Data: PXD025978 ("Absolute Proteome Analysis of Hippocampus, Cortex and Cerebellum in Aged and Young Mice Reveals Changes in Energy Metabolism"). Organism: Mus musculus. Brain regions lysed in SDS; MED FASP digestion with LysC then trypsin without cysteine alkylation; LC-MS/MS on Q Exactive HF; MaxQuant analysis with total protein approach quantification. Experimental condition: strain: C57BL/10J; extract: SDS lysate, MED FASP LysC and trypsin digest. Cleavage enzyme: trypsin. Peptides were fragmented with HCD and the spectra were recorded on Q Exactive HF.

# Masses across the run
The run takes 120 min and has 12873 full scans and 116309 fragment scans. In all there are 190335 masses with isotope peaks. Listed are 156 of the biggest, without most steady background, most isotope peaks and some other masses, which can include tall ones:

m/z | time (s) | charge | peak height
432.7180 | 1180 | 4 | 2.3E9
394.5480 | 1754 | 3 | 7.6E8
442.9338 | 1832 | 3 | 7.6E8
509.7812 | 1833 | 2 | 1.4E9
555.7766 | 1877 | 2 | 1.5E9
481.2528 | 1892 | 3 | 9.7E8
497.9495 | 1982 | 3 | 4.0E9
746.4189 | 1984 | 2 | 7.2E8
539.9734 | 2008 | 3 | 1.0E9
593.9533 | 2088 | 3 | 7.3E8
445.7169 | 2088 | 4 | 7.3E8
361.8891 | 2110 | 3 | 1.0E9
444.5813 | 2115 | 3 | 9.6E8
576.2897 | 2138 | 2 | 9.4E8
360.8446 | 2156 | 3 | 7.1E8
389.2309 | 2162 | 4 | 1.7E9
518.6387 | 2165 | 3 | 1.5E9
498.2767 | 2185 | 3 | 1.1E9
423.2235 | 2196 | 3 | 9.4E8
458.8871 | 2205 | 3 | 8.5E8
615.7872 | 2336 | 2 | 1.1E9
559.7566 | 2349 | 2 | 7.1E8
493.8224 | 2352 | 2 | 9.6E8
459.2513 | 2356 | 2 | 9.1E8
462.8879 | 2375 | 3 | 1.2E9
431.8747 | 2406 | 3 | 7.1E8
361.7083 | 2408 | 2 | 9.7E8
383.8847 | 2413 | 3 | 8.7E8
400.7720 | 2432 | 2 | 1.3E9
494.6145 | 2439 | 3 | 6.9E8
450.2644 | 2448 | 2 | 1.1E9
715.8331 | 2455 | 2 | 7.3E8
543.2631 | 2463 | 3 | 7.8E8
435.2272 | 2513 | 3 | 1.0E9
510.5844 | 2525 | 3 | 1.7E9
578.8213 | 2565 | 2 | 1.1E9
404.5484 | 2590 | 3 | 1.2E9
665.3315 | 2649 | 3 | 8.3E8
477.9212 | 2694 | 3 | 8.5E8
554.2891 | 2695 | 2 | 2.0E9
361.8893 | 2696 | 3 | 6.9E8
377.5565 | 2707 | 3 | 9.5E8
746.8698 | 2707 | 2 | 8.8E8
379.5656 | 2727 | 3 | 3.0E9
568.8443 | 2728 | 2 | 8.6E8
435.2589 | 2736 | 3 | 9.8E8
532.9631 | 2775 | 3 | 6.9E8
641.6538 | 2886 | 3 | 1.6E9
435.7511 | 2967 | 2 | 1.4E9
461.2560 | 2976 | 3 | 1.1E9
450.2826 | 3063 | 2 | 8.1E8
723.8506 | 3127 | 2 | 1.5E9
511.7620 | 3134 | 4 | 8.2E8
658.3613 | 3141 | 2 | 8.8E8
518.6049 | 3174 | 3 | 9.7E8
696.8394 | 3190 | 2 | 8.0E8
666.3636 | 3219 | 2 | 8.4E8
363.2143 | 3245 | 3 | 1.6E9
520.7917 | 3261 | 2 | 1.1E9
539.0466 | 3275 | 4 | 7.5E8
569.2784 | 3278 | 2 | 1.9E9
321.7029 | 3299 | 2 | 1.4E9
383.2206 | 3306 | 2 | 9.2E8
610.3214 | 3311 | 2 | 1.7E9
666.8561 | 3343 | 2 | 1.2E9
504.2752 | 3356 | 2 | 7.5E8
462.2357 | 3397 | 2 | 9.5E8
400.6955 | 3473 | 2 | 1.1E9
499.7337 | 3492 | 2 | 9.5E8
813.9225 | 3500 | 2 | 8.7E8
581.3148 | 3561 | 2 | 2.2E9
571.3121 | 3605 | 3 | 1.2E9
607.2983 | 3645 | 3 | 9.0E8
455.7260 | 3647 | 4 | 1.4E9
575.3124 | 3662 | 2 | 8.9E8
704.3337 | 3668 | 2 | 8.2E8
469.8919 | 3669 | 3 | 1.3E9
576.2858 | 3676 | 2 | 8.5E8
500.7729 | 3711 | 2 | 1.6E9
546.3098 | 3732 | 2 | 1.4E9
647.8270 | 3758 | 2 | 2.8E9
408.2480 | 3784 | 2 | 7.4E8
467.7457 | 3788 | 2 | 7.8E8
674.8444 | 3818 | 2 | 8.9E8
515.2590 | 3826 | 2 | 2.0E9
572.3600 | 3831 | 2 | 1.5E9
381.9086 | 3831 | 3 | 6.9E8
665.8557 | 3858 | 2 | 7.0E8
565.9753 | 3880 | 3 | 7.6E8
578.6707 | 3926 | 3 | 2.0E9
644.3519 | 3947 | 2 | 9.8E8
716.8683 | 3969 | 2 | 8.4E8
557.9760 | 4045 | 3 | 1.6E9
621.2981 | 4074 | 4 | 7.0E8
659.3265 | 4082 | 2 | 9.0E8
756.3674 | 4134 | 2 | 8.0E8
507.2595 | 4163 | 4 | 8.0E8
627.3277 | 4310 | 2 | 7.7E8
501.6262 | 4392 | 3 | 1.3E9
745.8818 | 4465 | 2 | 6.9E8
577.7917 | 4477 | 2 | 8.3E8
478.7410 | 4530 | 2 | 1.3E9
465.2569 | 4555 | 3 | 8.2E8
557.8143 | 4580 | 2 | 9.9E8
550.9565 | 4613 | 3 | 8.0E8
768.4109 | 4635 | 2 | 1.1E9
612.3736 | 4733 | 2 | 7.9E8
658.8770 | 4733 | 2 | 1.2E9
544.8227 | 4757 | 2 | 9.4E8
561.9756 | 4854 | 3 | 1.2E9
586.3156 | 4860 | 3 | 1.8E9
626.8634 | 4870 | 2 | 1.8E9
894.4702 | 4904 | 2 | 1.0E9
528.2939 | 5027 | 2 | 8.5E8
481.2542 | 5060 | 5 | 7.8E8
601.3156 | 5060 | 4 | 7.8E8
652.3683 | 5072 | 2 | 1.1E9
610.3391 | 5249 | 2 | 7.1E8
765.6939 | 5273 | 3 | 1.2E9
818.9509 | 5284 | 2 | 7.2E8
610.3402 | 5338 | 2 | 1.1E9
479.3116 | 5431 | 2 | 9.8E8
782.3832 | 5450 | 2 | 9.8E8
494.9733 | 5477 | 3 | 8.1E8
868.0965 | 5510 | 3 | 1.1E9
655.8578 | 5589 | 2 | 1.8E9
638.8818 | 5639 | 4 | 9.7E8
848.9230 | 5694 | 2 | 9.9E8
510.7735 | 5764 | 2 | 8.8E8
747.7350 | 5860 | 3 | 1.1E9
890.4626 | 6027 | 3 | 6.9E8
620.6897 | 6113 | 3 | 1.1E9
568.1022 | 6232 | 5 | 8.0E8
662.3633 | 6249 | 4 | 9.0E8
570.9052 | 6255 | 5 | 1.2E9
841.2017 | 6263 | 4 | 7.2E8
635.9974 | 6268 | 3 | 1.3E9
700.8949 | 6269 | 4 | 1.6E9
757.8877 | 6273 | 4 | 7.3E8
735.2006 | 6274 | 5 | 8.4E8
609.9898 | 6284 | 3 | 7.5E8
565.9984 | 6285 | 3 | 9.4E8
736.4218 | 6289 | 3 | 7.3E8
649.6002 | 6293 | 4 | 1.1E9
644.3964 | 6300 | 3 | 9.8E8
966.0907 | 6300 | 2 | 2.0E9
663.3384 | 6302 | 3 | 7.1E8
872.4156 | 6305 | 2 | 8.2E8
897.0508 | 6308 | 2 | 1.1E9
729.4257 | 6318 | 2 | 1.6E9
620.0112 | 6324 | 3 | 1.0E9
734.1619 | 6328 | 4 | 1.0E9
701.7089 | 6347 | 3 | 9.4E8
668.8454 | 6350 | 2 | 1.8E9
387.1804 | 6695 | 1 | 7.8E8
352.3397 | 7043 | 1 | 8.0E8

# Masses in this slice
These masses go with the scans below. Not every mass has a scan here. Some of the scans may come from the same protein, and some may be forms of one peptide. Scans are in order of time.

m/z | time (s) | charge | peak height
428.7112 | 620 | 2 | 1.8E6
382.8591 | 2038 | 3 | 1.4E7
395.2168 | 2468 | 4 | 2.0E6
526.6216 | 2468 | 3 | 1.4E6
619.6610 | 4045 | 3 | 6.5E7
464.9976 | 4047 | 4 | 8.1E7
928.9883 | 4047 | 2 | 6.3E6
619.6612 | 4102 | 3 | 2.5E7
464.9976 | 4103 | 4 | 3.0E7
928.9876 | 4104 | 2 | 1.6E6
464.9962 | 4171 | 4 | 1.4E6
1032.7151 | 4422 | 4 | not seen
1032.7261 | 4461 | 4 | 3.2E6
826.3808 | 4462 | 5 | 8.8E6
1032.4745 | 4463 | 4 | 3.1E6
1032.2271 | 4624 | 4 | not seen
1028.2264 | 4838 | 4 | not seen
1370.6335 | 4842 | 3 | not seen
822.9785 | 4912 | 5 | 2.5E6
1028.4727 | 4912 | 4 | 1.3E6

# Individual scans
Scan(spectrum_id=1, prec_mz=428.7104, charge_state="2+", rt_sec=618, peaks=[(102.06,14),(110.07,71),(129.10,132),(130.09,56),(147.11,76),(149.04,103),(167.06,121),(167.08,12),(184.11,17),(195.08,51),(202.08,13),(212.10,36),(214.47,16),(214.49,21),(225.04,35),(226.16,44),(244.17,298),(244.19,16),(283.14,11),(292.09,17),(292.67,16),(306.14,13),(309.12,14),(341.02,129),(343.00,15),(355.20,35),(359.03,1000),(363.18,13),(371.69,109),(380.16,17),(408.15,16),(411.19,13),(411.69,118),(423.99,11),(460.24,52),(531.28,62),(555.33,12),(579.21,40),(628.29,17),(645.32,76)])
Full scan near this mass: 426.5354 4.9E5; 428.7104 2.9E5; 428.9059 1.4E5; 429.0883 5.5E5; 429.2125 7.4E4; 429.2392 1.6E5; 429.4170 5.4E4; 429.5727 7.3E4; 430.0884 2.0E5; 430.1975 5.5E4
Interpretation: NPNASEPK
ID confidence: probable, 90%
Protein: Sodium/potassium-transporting ATPase subunit alpha-1 (Atp1a1, Q8VDN2)
Fragment ions: 147.11 (y1 +K), 244.17 (y2 +P), 460.24 (y4 +SE), 531.28 (y5 +A), 645.32 (y6 +N), 371.69 (y7++ +P), 212.10 (b2 +NP), 129.10 (y1-H2O), 130.09 (y1-NH3), 226.16 (y2-H2O), 355.20 (y3-H2O), 628.29 (y6-NH3), 363.18 (y7-NH3++), 195.08 (b2-NH3), 309.12 (b3-NH3), 380.16 (b4-NH3), 184.11 (a2), 283.14 (PNA internal), 102.06 (immonium E)

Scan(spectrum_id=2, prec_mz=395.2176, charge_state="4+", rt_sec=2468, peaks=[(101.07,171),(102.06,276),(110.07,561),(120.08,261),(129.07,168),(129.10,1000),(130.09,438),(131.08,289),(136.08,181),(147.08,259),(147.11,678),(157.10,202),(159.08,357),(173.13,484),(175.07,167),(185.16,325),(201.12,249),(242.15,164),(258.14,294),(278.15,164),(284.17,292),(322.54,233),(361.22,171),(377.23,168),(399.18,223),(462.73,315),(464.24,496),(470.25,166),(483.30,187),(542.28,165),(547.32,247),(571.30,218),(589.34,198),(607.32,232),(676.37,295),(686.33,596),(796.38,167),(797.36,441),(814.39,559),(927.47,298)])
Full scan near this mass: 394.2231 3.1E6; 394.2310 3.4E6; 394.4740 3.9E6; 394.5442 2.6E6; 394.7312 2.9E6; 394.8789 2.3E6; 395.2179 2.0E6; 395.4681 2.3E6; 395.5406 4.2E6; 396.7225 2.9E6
Interpretation: NPNASEPKHLLVMK
ID confidence: probable, 90%
Protein: Sodium/potassium-transporting ATPase subunit alpha-1 (Atp1a1, Q8VDN2)
Fragment ions: 147.11 (y1 +K), 278.15 (y2 +M), 483.30 (y8++), 322.54 (y8+++), 129.10 (y1-H2O), 130.09 (y1-NH3), 102.06 (immonium E), 110.07 (immonium H)
Likely co-fragmented peptide: TGVIQDTWHK (3+), giving 159.08 (b2), 258.14 (b3), 284.17 (y2), 470.25 (y3), 571.30 (y4), 686.33 (y5), 814.39 (y6), 927.47 (y7)

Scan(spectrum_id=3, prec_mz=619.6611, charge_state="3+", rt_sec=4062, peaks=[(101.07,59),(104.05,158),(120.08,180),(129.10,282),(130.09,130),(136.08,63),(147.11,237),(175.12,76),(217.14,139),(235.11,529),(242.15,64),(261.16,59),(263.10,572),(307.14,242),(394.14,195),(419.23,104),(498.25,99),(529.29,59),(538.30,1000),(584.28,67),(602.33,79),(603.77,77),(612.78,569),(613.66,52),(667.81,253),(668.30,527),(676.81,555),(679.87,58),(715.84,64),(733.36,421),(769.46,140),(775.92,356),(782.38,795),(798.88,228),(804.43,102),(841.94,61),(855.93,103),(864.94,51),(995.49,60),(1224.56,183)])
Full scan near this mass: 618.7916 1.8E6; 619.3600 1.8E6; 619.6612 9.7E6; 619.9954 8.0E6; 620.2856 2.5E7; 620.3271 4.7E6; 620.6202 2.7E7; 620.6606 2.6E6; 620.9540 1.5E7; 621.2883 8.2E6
Interpretation: GGDRIPADLRIISAN[+0.9840]GCK
ID confidence: probable, 85%
Competing matches: none of these (outside chance, 15%)
Protein: Sodium/potassium-transporting ATPase subunit alpha-1 (Atp1a1, Q8VDN2)
Fragment ions: 147.11 (y1 +K), 307.14 (y3 +GC), 538.30 (y10++), 782.38 (b8), 775.92 (b15++), 804.43 (b16++ +G), 855.93 (b17++ +C), 129.10 (y1-H2O), 130.09 (y1-NH3), 529.29 (y10-H2O++), 613.66 (prec-H2O+++)

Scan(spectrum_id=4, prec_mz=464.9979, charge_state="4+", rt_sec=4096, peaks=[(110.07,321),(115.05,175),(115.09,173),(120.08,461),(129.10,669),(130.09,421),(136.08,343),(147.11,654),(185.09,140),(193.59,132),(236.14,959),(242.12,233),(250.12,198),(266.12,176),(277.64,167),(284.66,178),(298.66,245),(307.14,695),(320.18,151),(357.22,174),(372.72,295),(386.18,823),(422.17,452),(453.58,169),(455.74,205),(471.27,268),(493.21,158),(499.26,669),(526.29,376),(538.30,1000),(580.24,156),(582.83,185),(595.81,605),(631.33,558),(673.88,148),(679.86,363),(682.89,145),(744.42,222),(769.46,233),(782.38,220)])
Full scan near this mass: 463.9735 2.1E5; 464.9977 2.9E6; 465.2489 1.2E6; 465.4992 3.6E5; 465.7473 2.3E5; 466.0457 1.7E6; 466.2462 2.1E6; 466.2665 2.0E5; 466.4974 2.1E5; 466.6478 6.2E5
The same neutral mass as scan 3, at another charge. Recurring here: that scan's b8, y1, y3 and y10++.
Interpretation: GGDRIPADLRIISAN[+0.9840]GCK
ID confidence: secure, 99%
Protein: Sodium/potassium-transporting ATPase subunit alpha-1 (Atp1a1, Q8VDN2)
Fragment ions: 147.11 (y1 +K), 250.12 (y2 +C), 307.14 (y3 +G), 422.17 (y4 +N[+0.9840]), 493.21 (y5 +A), 580.24 (y6 +S), 538.30 (y10++), 595.81 (y11++ +D), 631.33 (y12++ +A), 679.86 (y13++ +P), 453.58 (y13+++), 115.05 (b2 +GG), 386.18 (b4 +DR), 193.59 (b4++), 499.26 (b5 +I), 298.66 (b6++ +P), 782.38 (b8 +AD), 526.29 (b10++ +LR), 582.83 (b11++ +I), 682.89 (b13++ +IS), 129.10 (y1-H2O), 130.09 (y1-NH3), 673.88 (b13-H2O++), 471.27 (a5)

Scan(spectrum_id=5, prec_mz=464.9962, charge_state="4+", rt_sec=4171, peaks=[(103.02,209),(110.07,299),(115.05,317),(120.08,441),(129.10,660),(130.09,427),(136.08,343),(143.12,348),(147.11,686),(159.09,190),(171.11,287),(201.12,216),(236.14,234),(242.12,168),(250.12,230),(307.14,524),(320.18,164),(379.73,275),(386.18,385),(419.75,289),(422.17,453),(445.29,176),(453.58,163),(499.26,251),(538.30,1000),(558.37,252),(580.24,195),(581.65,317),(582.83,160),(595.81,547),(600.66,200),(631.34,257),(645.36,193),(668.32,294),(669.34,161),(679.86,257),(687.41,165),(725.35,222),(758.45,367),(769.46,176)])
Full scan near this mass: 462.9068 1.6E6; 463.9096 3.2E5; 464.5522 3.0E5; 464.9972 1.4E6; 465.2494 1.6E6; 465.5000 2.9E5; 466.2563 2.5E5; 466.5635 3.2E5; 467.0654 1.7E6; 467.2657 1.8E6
Same neutral mass as scan 3, in a different charge state, but 2 min later. The peaks in common include that scan's y1, y3 and y10++.
Interpretation: GGDRIPADLRIISAN[+0.9840]GCK
ID confidence: secure, 99%
Protein: Sodium/potassium-transporting ATPase subunit alpha-1 (Atp1a1, Q8VDN2)
Fragment ions: 147.11 (y1 +K), 307.14 (y3 +GC), 422.17 (y4 +N[+0.9840]), 580.24 (y6 +SA), 538.30 (y10++), 595.81 (y11++ +D), 631.34 (y12++ +A), 679.86 (y13++ +P), 453.58 (y13+++), 581.65 (y16+++ +DRI), 600.66 (y17+++ +G), 115.05 (b2 +GG), 386.18 (b4 +DR), 499.26 (b5 +I), 582.83 (b11++), 129.10 (y1-H2O), 130.09 (y1-NH3), 201.12 (IS internal)

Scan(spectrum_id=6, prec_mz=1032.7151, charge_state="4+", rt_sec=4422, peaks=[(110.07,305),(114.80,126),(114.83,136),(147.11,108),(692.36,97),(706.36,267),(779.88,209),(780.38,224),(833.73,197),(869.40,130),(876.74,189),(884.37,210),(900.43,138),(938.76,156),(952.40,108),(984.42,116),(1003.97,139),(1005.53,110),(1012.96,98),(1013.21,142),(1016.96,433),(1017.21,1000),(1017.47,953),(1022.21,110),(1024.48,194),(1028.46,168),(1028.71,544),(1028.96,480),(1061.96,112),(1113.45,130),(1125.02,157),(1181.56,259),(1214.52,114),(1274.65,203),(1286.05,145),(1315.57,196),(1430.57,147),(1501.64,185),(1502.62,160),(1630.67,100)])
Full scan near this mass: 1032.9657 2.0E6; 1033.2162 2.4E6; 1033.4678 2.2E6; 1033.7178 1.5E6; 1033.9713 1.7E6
Interpretation: TGTLTQNRMTVAHM[+15.9949]WFDNQIHEADTTENQSGVSFDK via the M+2 peak
ID confidence: favoured, 65%
Competing matches: TGTLTQNRMTVAHM[+15.9949]WFDNQIHEADTTEN[+0.9840]QSGVSFDK via the M+1 peak (outside chance, 15%); none of these (outside chance, 20%)
The extra dalton could be deamidation or an isotope peak.
Protein: Sodium/potassium-transporting ATPase subunit alpha-1 (Atp1a1, Q8VDN2), if the peptide is right
Fragment ions for the leading candidate: 147.11 (y1 +K), 1274.65 (b12), 706.36 (b13++ +H), 779.88 (b14++ +M[+15.9949]), 1003.97 (b17++ +WFD), 1125.02 (b19++ +NQ), 1181.56 (b20++ +I), 833.73 (b21+++ +H), 876.74 (b22+++ +E), 900.43 (b23+++ +A), 938.76 (b24+++ +D), 110.07 (immonium H), 780.38 (b14++ 13C)

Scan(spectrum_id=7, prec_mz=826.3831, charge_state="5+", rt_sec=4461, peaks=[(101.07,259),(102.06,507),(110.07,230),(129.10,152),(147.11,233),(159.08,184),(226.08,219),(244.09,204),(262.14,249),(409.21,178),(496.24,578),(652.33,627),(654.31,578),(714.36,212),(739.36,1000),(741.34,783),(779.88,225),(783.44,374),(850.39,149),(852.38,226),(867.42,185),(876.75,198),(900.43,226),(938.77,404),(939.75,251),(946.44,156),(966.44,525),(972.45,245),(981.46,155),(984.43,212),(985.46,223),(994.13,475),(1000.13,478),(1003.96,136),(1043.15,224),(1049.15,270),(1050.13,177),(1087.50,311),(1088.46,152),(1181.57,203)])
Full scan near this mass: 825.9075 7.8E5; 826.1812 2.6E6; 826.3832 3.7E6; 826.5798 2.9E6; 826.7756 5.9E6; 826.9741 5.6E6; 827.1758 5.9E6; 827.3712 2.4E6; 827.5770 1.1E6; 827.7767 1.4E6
Interpretation: TGTLTQNRM[+15.9949]TVAHMWFDNQIHEADTTENQSGVSFDK via the M+2 peak
ID confidence: favoured, 80%
Competing matches: TGTLTQNRMTVAH[+15.9949]MWFDNQIHEADTTENQSGVSFDK via the M+2 peak (outside chance, 10%); TGTLTQNRMTVAHM[+15.9949]WFDNQIHEADTTENQSGVSFDK via the M+2 peak (outside chance, 5%)
The fragments leave the site open.
Protein: Sodium/potassium-transporting ATPase subunit alpha-1 (Atp1a1, Q8VDN2)
Fragment ions for the leading candidate: 147.11 (y1 +K), 262.14 (y2 +D), 409.21 (y3 +F), 496.24 (y4 +S), 652.33 (y6 +GV), 739.36 (y7 +S), 867.42 (y8 +Q), 981.46 (y9 +N), 159.08 (b2 +TG), 714.36 (b13++), 779.88 (b14++ +M), 946.44 (b16++ +WF), 1003.96 (b17++ +D), 1181.57 (b20++ +NQI), 876.75 (b22+++ +HE), 900.43 (b23+++ +A), 938.77 (b24+++ +D), 972.45 (b25+++ +T), 1049.15 (b27+++ +TE), 129.10 (y1-H2O), 850.39 (y8-NH3), 226.08 (EN-H2O internal), 244.09 (EN internal), 101.07 (immonium Q), 102.06 (immonium E), 110.07 (immonium H)

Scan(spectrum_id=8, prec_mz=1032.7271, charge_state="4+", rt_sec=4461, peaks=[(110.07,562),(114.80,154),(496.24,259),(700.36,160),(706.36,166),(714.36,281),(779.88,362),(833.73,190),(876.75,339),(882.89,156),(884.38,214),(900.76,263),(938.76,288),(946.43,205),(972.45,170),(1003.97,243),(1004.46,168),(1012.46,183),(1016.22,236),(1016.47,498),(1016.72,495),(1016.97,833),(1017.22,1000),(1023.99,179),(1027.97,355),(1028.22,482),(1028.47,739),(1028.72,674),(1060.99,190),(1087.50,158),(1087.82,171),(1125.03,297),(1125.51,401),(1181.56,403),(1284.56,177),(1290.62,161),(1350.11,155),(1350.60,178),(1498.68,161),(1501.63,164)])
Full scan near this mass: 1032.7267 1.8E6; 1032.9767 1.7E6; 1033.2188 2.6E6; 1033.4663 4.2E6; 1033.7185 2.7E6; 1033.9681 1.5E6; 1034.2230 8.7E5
Interpretation: TGTLTQNRM[+15.9949]TVAHMWFDNQIHEADTTENQSGVSFDK via the M+2 peak
ID confidence: uncertain, 45%
Competing matches: TGTLTQNRMTVAHM[+15.9949]WFDNQIHEADTTENQSGVSFDK via the M+2 peak (outside chance, 35%); TGTLTQNRMTVAH[+15.9949]MWFDNQIHEADTTENQSGVSFDK via the M+2 peak (outside chance, 5%)
The fragments leave the site open.
Protein: Sodium/potassium-transporting ATPase subunit alpha-1 (Atp1a1, Q8VDN2)
Fragment ions for the leading candidate: 496.24 (y4), 1498.68 (y14), 882.89 (y16++ +HE), 1284.56 (y22++), 714.36 (b13++), 779.88 (b14++ +M), 1003.97 (b17++ +WFD), 1060.99 (b18++ +N), 1125.03 (b19++ +Q), 1181.56 (b20++ +I), 833.73 (b21+++ +H), 876.75 (b22+++ +E), 1350.11 (b23++ +A), 938.76 (b24+++ +D), 972.45 (b25+++ +T), 1016.22 (prec-CH4SO++++), 1027.97 (prec-NH3++++), 110.07 (immonium H), 1016.47 (prec-CH4SO++++ 13C), 1016.72 (prec-CH4SO++++ 13C2), 1016.97 (prec-CH4SO++++ 13C3), 1028.22 (prec-NH3++++ 13C), 1028.47 (prec-NH3++++ 13C2), 1028.72 (prec-NH3++++ 13C3)

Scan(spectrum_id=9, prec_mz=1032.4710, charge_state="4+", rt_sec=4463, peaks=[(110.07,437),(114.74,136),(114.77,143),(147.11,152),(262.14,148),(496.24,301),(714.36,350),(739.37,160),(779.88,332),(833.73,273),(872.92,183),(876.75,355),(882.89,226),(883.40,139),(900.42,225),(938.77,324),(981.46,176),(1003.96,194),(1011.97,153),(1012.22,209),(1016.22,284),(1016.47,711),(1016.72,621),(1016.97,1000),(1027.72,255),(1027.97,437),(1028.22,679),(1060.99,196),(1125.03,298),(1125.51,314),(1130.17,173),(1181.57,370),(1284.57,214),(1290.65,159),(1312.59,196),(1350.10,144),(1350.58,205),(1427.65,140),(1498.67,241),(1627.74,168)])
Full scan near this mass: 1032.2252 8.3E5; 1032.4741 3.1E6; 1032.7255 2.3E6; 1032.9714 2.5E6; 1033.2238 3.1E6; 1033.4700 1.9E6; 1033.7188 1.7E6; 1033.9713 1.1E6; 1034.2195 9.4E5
Interpretation: TGTLTQNRM[+15.9949]TVAHMWFDNQIHEADTTENQSGVSFDK via the M+1 peak
ID confidence: probable, 85%
Competing matches: TGTLTQNRM[+15.9949]TVAHMWFDN[+0.9840]QIHEADTTENQSGVSFDK (outside chance, 10%)
The extra dalton could be deamidation or an isotope peak.
Protein: Sodium/potassium-transporting ATPase subunit alpha-1 (Atp1a1, Q8VDN2)
Fragment ions for the leading candidate: 147.11 (y1 +K), 262.14 (y2 +D), 496.24 (y4 +SF), 739.37 (y7 +SGV), 981.46 (y9 +NQ), 1312.59 (y12 +TTE), 1427.65 (y13 +D), 1498.67 (y14 +A), 882.89 (y16++ +HE), 1284.57 (y22++), 1627.74 (y28++), 1290.65 (b12), 714.36 (b13++ +H), 779.88 (b14++ +M), 872.92 (b15++ +W), 1003.96 (b17++ +FD), 1060.99 (b18++ +N), 1125.03 (b19++ +Q), 1181.57 (b20++ +I), 833.73 (b21+++ +H), 876.75 (b22+++ +E), 1350.10 (b23++ +A), 900.42 (b23+++), 938.77 (b24+++ +D), 1016.22 (prec-CH4SO++++), 1027.72 (prec-H2O++++), 1027.97 (prec-NH3++++), 110.07 (immonium H), 1016.47 (prec-CH4SO++++ 13C), 1016.72 (prec-CH4SO++++ 13C2), 1016.97 (prec-CH4SO++++ 13C3), 1028.22 (prec-NH3++++ 13C)

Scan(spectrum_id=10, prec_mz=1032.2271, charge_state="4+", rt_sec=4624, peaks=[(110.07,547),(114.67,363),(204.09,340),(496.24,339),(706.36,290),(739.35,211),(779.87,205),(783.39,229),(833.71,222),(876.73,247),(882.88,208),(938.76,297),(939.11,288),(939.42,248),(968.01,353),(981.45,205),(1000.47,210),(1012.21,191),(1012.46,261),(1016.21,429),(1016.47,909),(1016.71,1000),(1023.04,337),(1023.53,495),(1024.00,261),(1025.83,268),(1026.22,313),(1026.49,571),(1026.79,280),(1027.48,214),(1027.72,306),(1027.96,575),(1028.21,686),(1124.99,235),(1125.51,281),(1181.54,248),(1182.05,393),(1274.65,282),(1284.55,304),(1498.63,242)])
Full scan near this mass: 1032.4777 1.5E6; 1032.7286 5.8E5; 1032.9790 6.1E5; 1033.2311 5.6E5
Interpretation: TGTLTQNRMTVAHM[+15.9949]WFDNQIHEADTTENQSGVSFDK
ID confidence: probable, 85%
Competing matches: none of these (outside chance, 15%)
Protein: Sodium/potassium-transporting ATPase subunit alpha-1 (Atp1a1, Q8VDN2)
Fragment ions: 496.24 (y4), 739.35 (y7 +SGV), 981.45 (y9 +NQ), 1498.63 (y14), 882.88 (y16++ +HE), 939.42 (y17++ +I), 1284.55 (y22++), 1274.65 (b12), 706.36 (b13++ +H), 779.87 (b14++ +M[+15.9949]), 1124.99 (b19++), 1181.54 (b20++ +I), 833.71 (b21+++ +H), 876.73 (b22+++ +E), 938.76 (b24+++ +AD), 1016.21 (prec-CH4SO++++), 1027.72 (prec-H2O++++), 1027.96 (prec-NH3++++), 110.07 (immonium H), 1016.47 (prec-CH4SO++++ 13C), 1016.71 (prec-CH4SO++++ 13C2), 1028.21 (prec-NH3++++ 13C), 1182.05 (b20++ 13C)

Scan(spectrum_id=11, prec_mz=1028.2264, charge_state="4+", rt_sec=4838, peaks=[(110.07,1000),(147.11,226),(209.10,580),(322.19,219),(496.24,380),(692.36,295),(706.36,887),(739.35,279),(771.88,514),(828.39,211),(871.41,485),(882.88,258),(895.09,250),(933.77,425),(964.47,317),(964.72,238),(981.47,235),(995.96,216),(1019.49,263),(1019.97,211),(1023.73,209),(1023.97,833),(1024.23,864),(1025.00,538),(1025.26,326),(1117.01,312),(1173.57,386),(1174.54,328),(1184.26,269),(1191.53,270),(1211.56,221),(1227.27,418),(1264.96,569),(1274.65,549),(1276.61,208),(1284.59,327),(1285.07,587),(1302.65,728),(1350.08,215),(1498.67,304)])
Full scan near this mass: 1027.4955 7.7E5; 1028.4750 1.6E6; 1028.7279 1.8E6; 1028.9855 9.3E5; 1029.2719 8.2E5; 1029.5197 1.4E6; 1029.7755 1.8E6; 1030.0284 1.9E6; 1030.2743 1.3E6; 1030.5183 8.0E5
Against scan 10, this peptide measures about 16.00 Da lighter. The peaks in common include that scan's b12, b13++, y4, y7 and y16++. Shifted by that mass, divided by the ion's charge: that scan's b14++ to 771.88, b19++ to 1117.01, b21+++ to 828.39, b22+++ to 871.41.
Interpretation: TGTLTQNRMTVAHMWFDNQIHEADTTENQSGVSFDK
ID confidence: probable, 90%
Protein: Sodium/potassium-transporting ATPase subunit alpha-1 (Atp1a1, Q8VDN2)
Fragment ions: 147.11 (y1 +K), 496.24 (y4 +SFD), 739.35 (y7 +SGV), 981.47 (y9 +NQ), 1211.56 (y11 +TE), 1498.67 (y14 +ADT), 882.88 (y16++ +HE), 1191.53 (y21++), 1284.59 (y22++ +W), 1350.08 (y23++ +M), 1274.65 (b12), 706.36 (b13++ +H), 771.88 (b14++ +M), 995.96 (b17++ +WFD), 1117.01 (b19++ +NQ), 1173.57 (b20++ +I), 828.39 (b21+++ +H), 871.41 (b22+++ +E), 895.09 (b23+++ +A), 1023.73 (prec-H2O++++), 1023.97 (prec-NH3++++), 209.10 (AH internal), 110.07 (immonium H), 1024.23 (prec-NH3++++ 13C)

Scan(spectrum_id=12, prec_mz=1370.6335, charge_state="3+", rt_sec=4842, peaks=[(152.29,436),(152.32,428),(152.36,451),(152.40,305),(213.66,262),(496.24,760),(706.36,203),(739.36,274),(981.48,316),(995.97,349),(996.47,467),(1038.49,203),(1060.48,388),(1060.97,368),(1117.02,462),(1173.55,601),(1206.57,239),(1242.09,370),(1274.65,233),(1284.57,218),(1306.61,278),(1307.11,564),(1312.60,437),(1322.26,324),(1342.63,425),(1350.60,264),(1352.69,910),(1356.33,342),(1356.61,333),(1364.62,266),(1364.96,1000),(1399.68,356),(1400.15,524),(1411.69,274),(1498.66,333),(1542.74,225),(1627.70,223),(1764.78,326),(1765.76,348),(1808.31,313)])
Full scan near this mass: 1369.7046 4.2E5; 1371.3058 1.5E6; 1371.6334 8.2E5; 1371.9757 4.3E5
Same neutral mass as scan 11, at another charge and at about the same time. Shared peaks include that scan's b17++, b19++, b20++, y4, y7, y9, y14 and y22++.
Interpretation: TGTLTQNRMTVAHMWFDNQIHEADTTENQSGVSFDK
ID confidence: probable, 90%
Protein: Sodium/potassium-transporting ATPase subunit alpha-1 (Atp1a1, Q8VDN2)
Fragment ions: 496.24 (y4), 739.36 (y7 +SGV), 981.48 (y9 +NQ), 1312.60 (y12 +TTE), 1498.66 (y14 +AD), 1627.70 (y15 +E), 1764.78 (y16 +H), 1060.48 (y19++ +NQI), 1284.57 (y22++ +WFD), 1274.65 (b12), 1411.69 (b13 +H), 706.36 (b13++), 1542.74 (b14 +M), 995.97 (b17++ +WFD), 1117.02 (b19++ +NQ), 1173.55 (b20++ +I), 1242.09 (b21++ +H), 1306.61 (b22++ +E), 1364.62 (prec-H2O+++), 1364.96 (prec-NH3+++), 996.47 (b17++ 13C), 1307.11 (b22++ 13C)

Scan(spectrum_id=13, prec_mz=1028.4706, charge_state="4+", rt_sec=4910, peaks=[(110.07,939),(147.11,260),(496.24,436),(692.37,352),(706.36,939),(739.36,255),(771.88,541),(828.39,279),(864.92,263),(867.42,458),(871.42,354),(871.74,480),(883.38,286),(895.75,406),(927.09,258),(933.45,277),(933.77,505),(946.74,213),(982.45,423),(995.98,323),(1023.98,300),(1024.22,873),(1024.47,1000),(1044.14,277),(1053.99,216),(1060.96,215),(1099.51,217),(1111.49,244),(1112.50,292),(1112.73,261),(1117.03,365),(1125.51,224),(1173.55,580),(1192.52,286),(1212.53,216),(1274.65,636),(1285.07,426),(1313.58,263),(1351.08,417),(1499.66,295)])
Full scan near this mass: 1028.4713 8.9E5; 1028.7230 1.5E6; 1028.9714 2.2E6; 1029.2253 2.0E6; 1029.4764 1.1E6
Compared with scan 12, the neutral mass is about 0.97 Da heavier. The peaks in common include scan 12's b12, b13++, b17++, b19++, b20++, y4 and y7. Shifted by that mass, divided by the ion's charge: scan 12's y9 to 982.45, y12 to 1313.58, y14 to 1499.66, y19++ to 1060.96, y22++ to 1285.07.
Interpretation: TGTLTQNRMTVAHMWFDNQIHEADTTEN[+0.9840]QSGVSFDK
ID confidence: probable, 90%
Protein: Sodium/potassium-transporting ATPase subunit alpha-1 (Atp1a1, Q8VDN2)
Fragment ions: 147.11 (y1 +K), 496.24 (y4 +SFD), 739.36 (y7 +SGV), 867.42 (y8 +Q), 982.45 (y9 +N[+0.9840]), 1111.49 (y10 +E), 1212.53 (y11 +T), 1313.58 (y12 +T), 1499.66 (y14 +AD), 883.38 (y16++ +HE), 1060.96 (y19++ +NQI), 1285.07 (y22++ +WFD), 1274.65 (b12), 706.36 (b13++ +H), 771.88 (b14++ +M), 864.92 (b15++ +W), 995.98 (b17++ +FD), 1117.03 (b19++ +NQ), 1173.55 (b20++ +I), 828.39 (b21+++ +H), 871.42 (b22+++ +E), 933.45 (b24+++ +AD), 1023.98 (prec-H2O++++), 1024.22 (prec-NH3++++), 110.07 (immonium H), 1024.47 (prec-NH3++++ 13C), 1112.50 (y10 13C)

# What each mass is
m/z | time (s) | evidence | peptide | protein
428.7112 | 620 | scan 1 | NPNASEPK | Atp1a1
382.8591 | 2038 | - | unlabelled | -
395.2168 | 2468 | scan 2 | NPNASEPKHLLVMK | Atp1a1
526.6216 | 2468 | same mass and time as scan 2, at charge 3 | NPNASEPKHLLVMK | Atp1a1
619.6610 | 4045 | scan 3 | GGDRIPADLRIISAN[+0.9840]GCK | Atp1a1
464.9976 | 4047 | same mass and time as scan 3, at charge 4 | GGDRIPADLRIISAN[+0.9840]GCK | Atp1a1
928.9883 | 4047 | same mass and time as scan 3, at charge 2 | GGDRIPADLRIISAN[+0.9840]GCK | Atp1a1
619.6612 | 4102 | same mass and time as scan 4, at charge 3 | GGDRIPADLRIISAN[+0.9840]GCK | Atp1a1
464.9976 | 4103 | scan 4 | GGDRIPADLRIISAN[+0.9840]GCK | Atp1a1
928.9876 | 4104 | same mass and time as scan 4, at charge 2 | GGDRIPADLRIISAN[+0.9840]GCK | Atp1a1
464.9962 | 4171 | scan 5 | GGDRIPADLRIISAN[+0.9840]GCK | Atp1a1
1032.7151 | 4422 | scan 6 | TGTLTQNRMTVAHM[+15.9949]WFDNQIHEADTTENQSGVSFDK via the M+2 peak (uncertain) | Atp1a1, if the peptide is right
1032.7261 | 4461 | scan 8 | TGTLTQNRM[+15.9949]TVAHMWFDNQIHEADTTENQSGVSFDK via the M+2 peak (site uncertain) | Atp1a1
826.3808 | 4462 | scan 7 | TGTLTQNRM[+15.9949]TVAHMWFDNQIHEADTTENQSGVSFDK via the M+2 peak (site uncertain) | Atp1a1
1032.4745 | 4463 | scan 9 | TGTLTQNRM[+15.9949]TVAHMWFDNQIHEADTTENQSGVSFDK via the M+1 peak | Atp1a1
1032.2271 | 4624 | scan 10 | TGTLTQNRMTVAHM[+15.9949]WFDNQIHEADTTENQSGVSFDK | Atp1a1
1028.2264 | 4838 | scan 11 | TGTLTQNRMTVAHMWFDNQIHEADTTENQSGVSFDK | Atp1a1
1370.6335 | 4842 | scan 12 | TGTLTQNRMTVAHMWFDNQIHEADTTENQSGVSFDK | Atp1a1
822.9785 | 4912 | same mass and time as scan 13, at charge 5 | TGTLTQNRMTVAHMWFDNQIHEADTTEN[+0.9840]QSGVSFDK | Atp1a1
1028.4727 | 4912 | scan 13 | TGTLTQNRMTVAHMWFDNQIHEADTTEN[+0.9840]QSGVSFDK | Atp1a1

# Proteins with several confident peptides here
- Scans 1, 2, 3, 4, 5, 7, 8, 9, 10, 11, 12 and 13: 4 peptides of Sodium/potassium-transporting ATPase subunit alpha-1 (Atp1a1, Q8VDN2). These scans cover residues 195-212, 378-413 and 495-508 of its 1023 residues. Scan 6 may belong here too.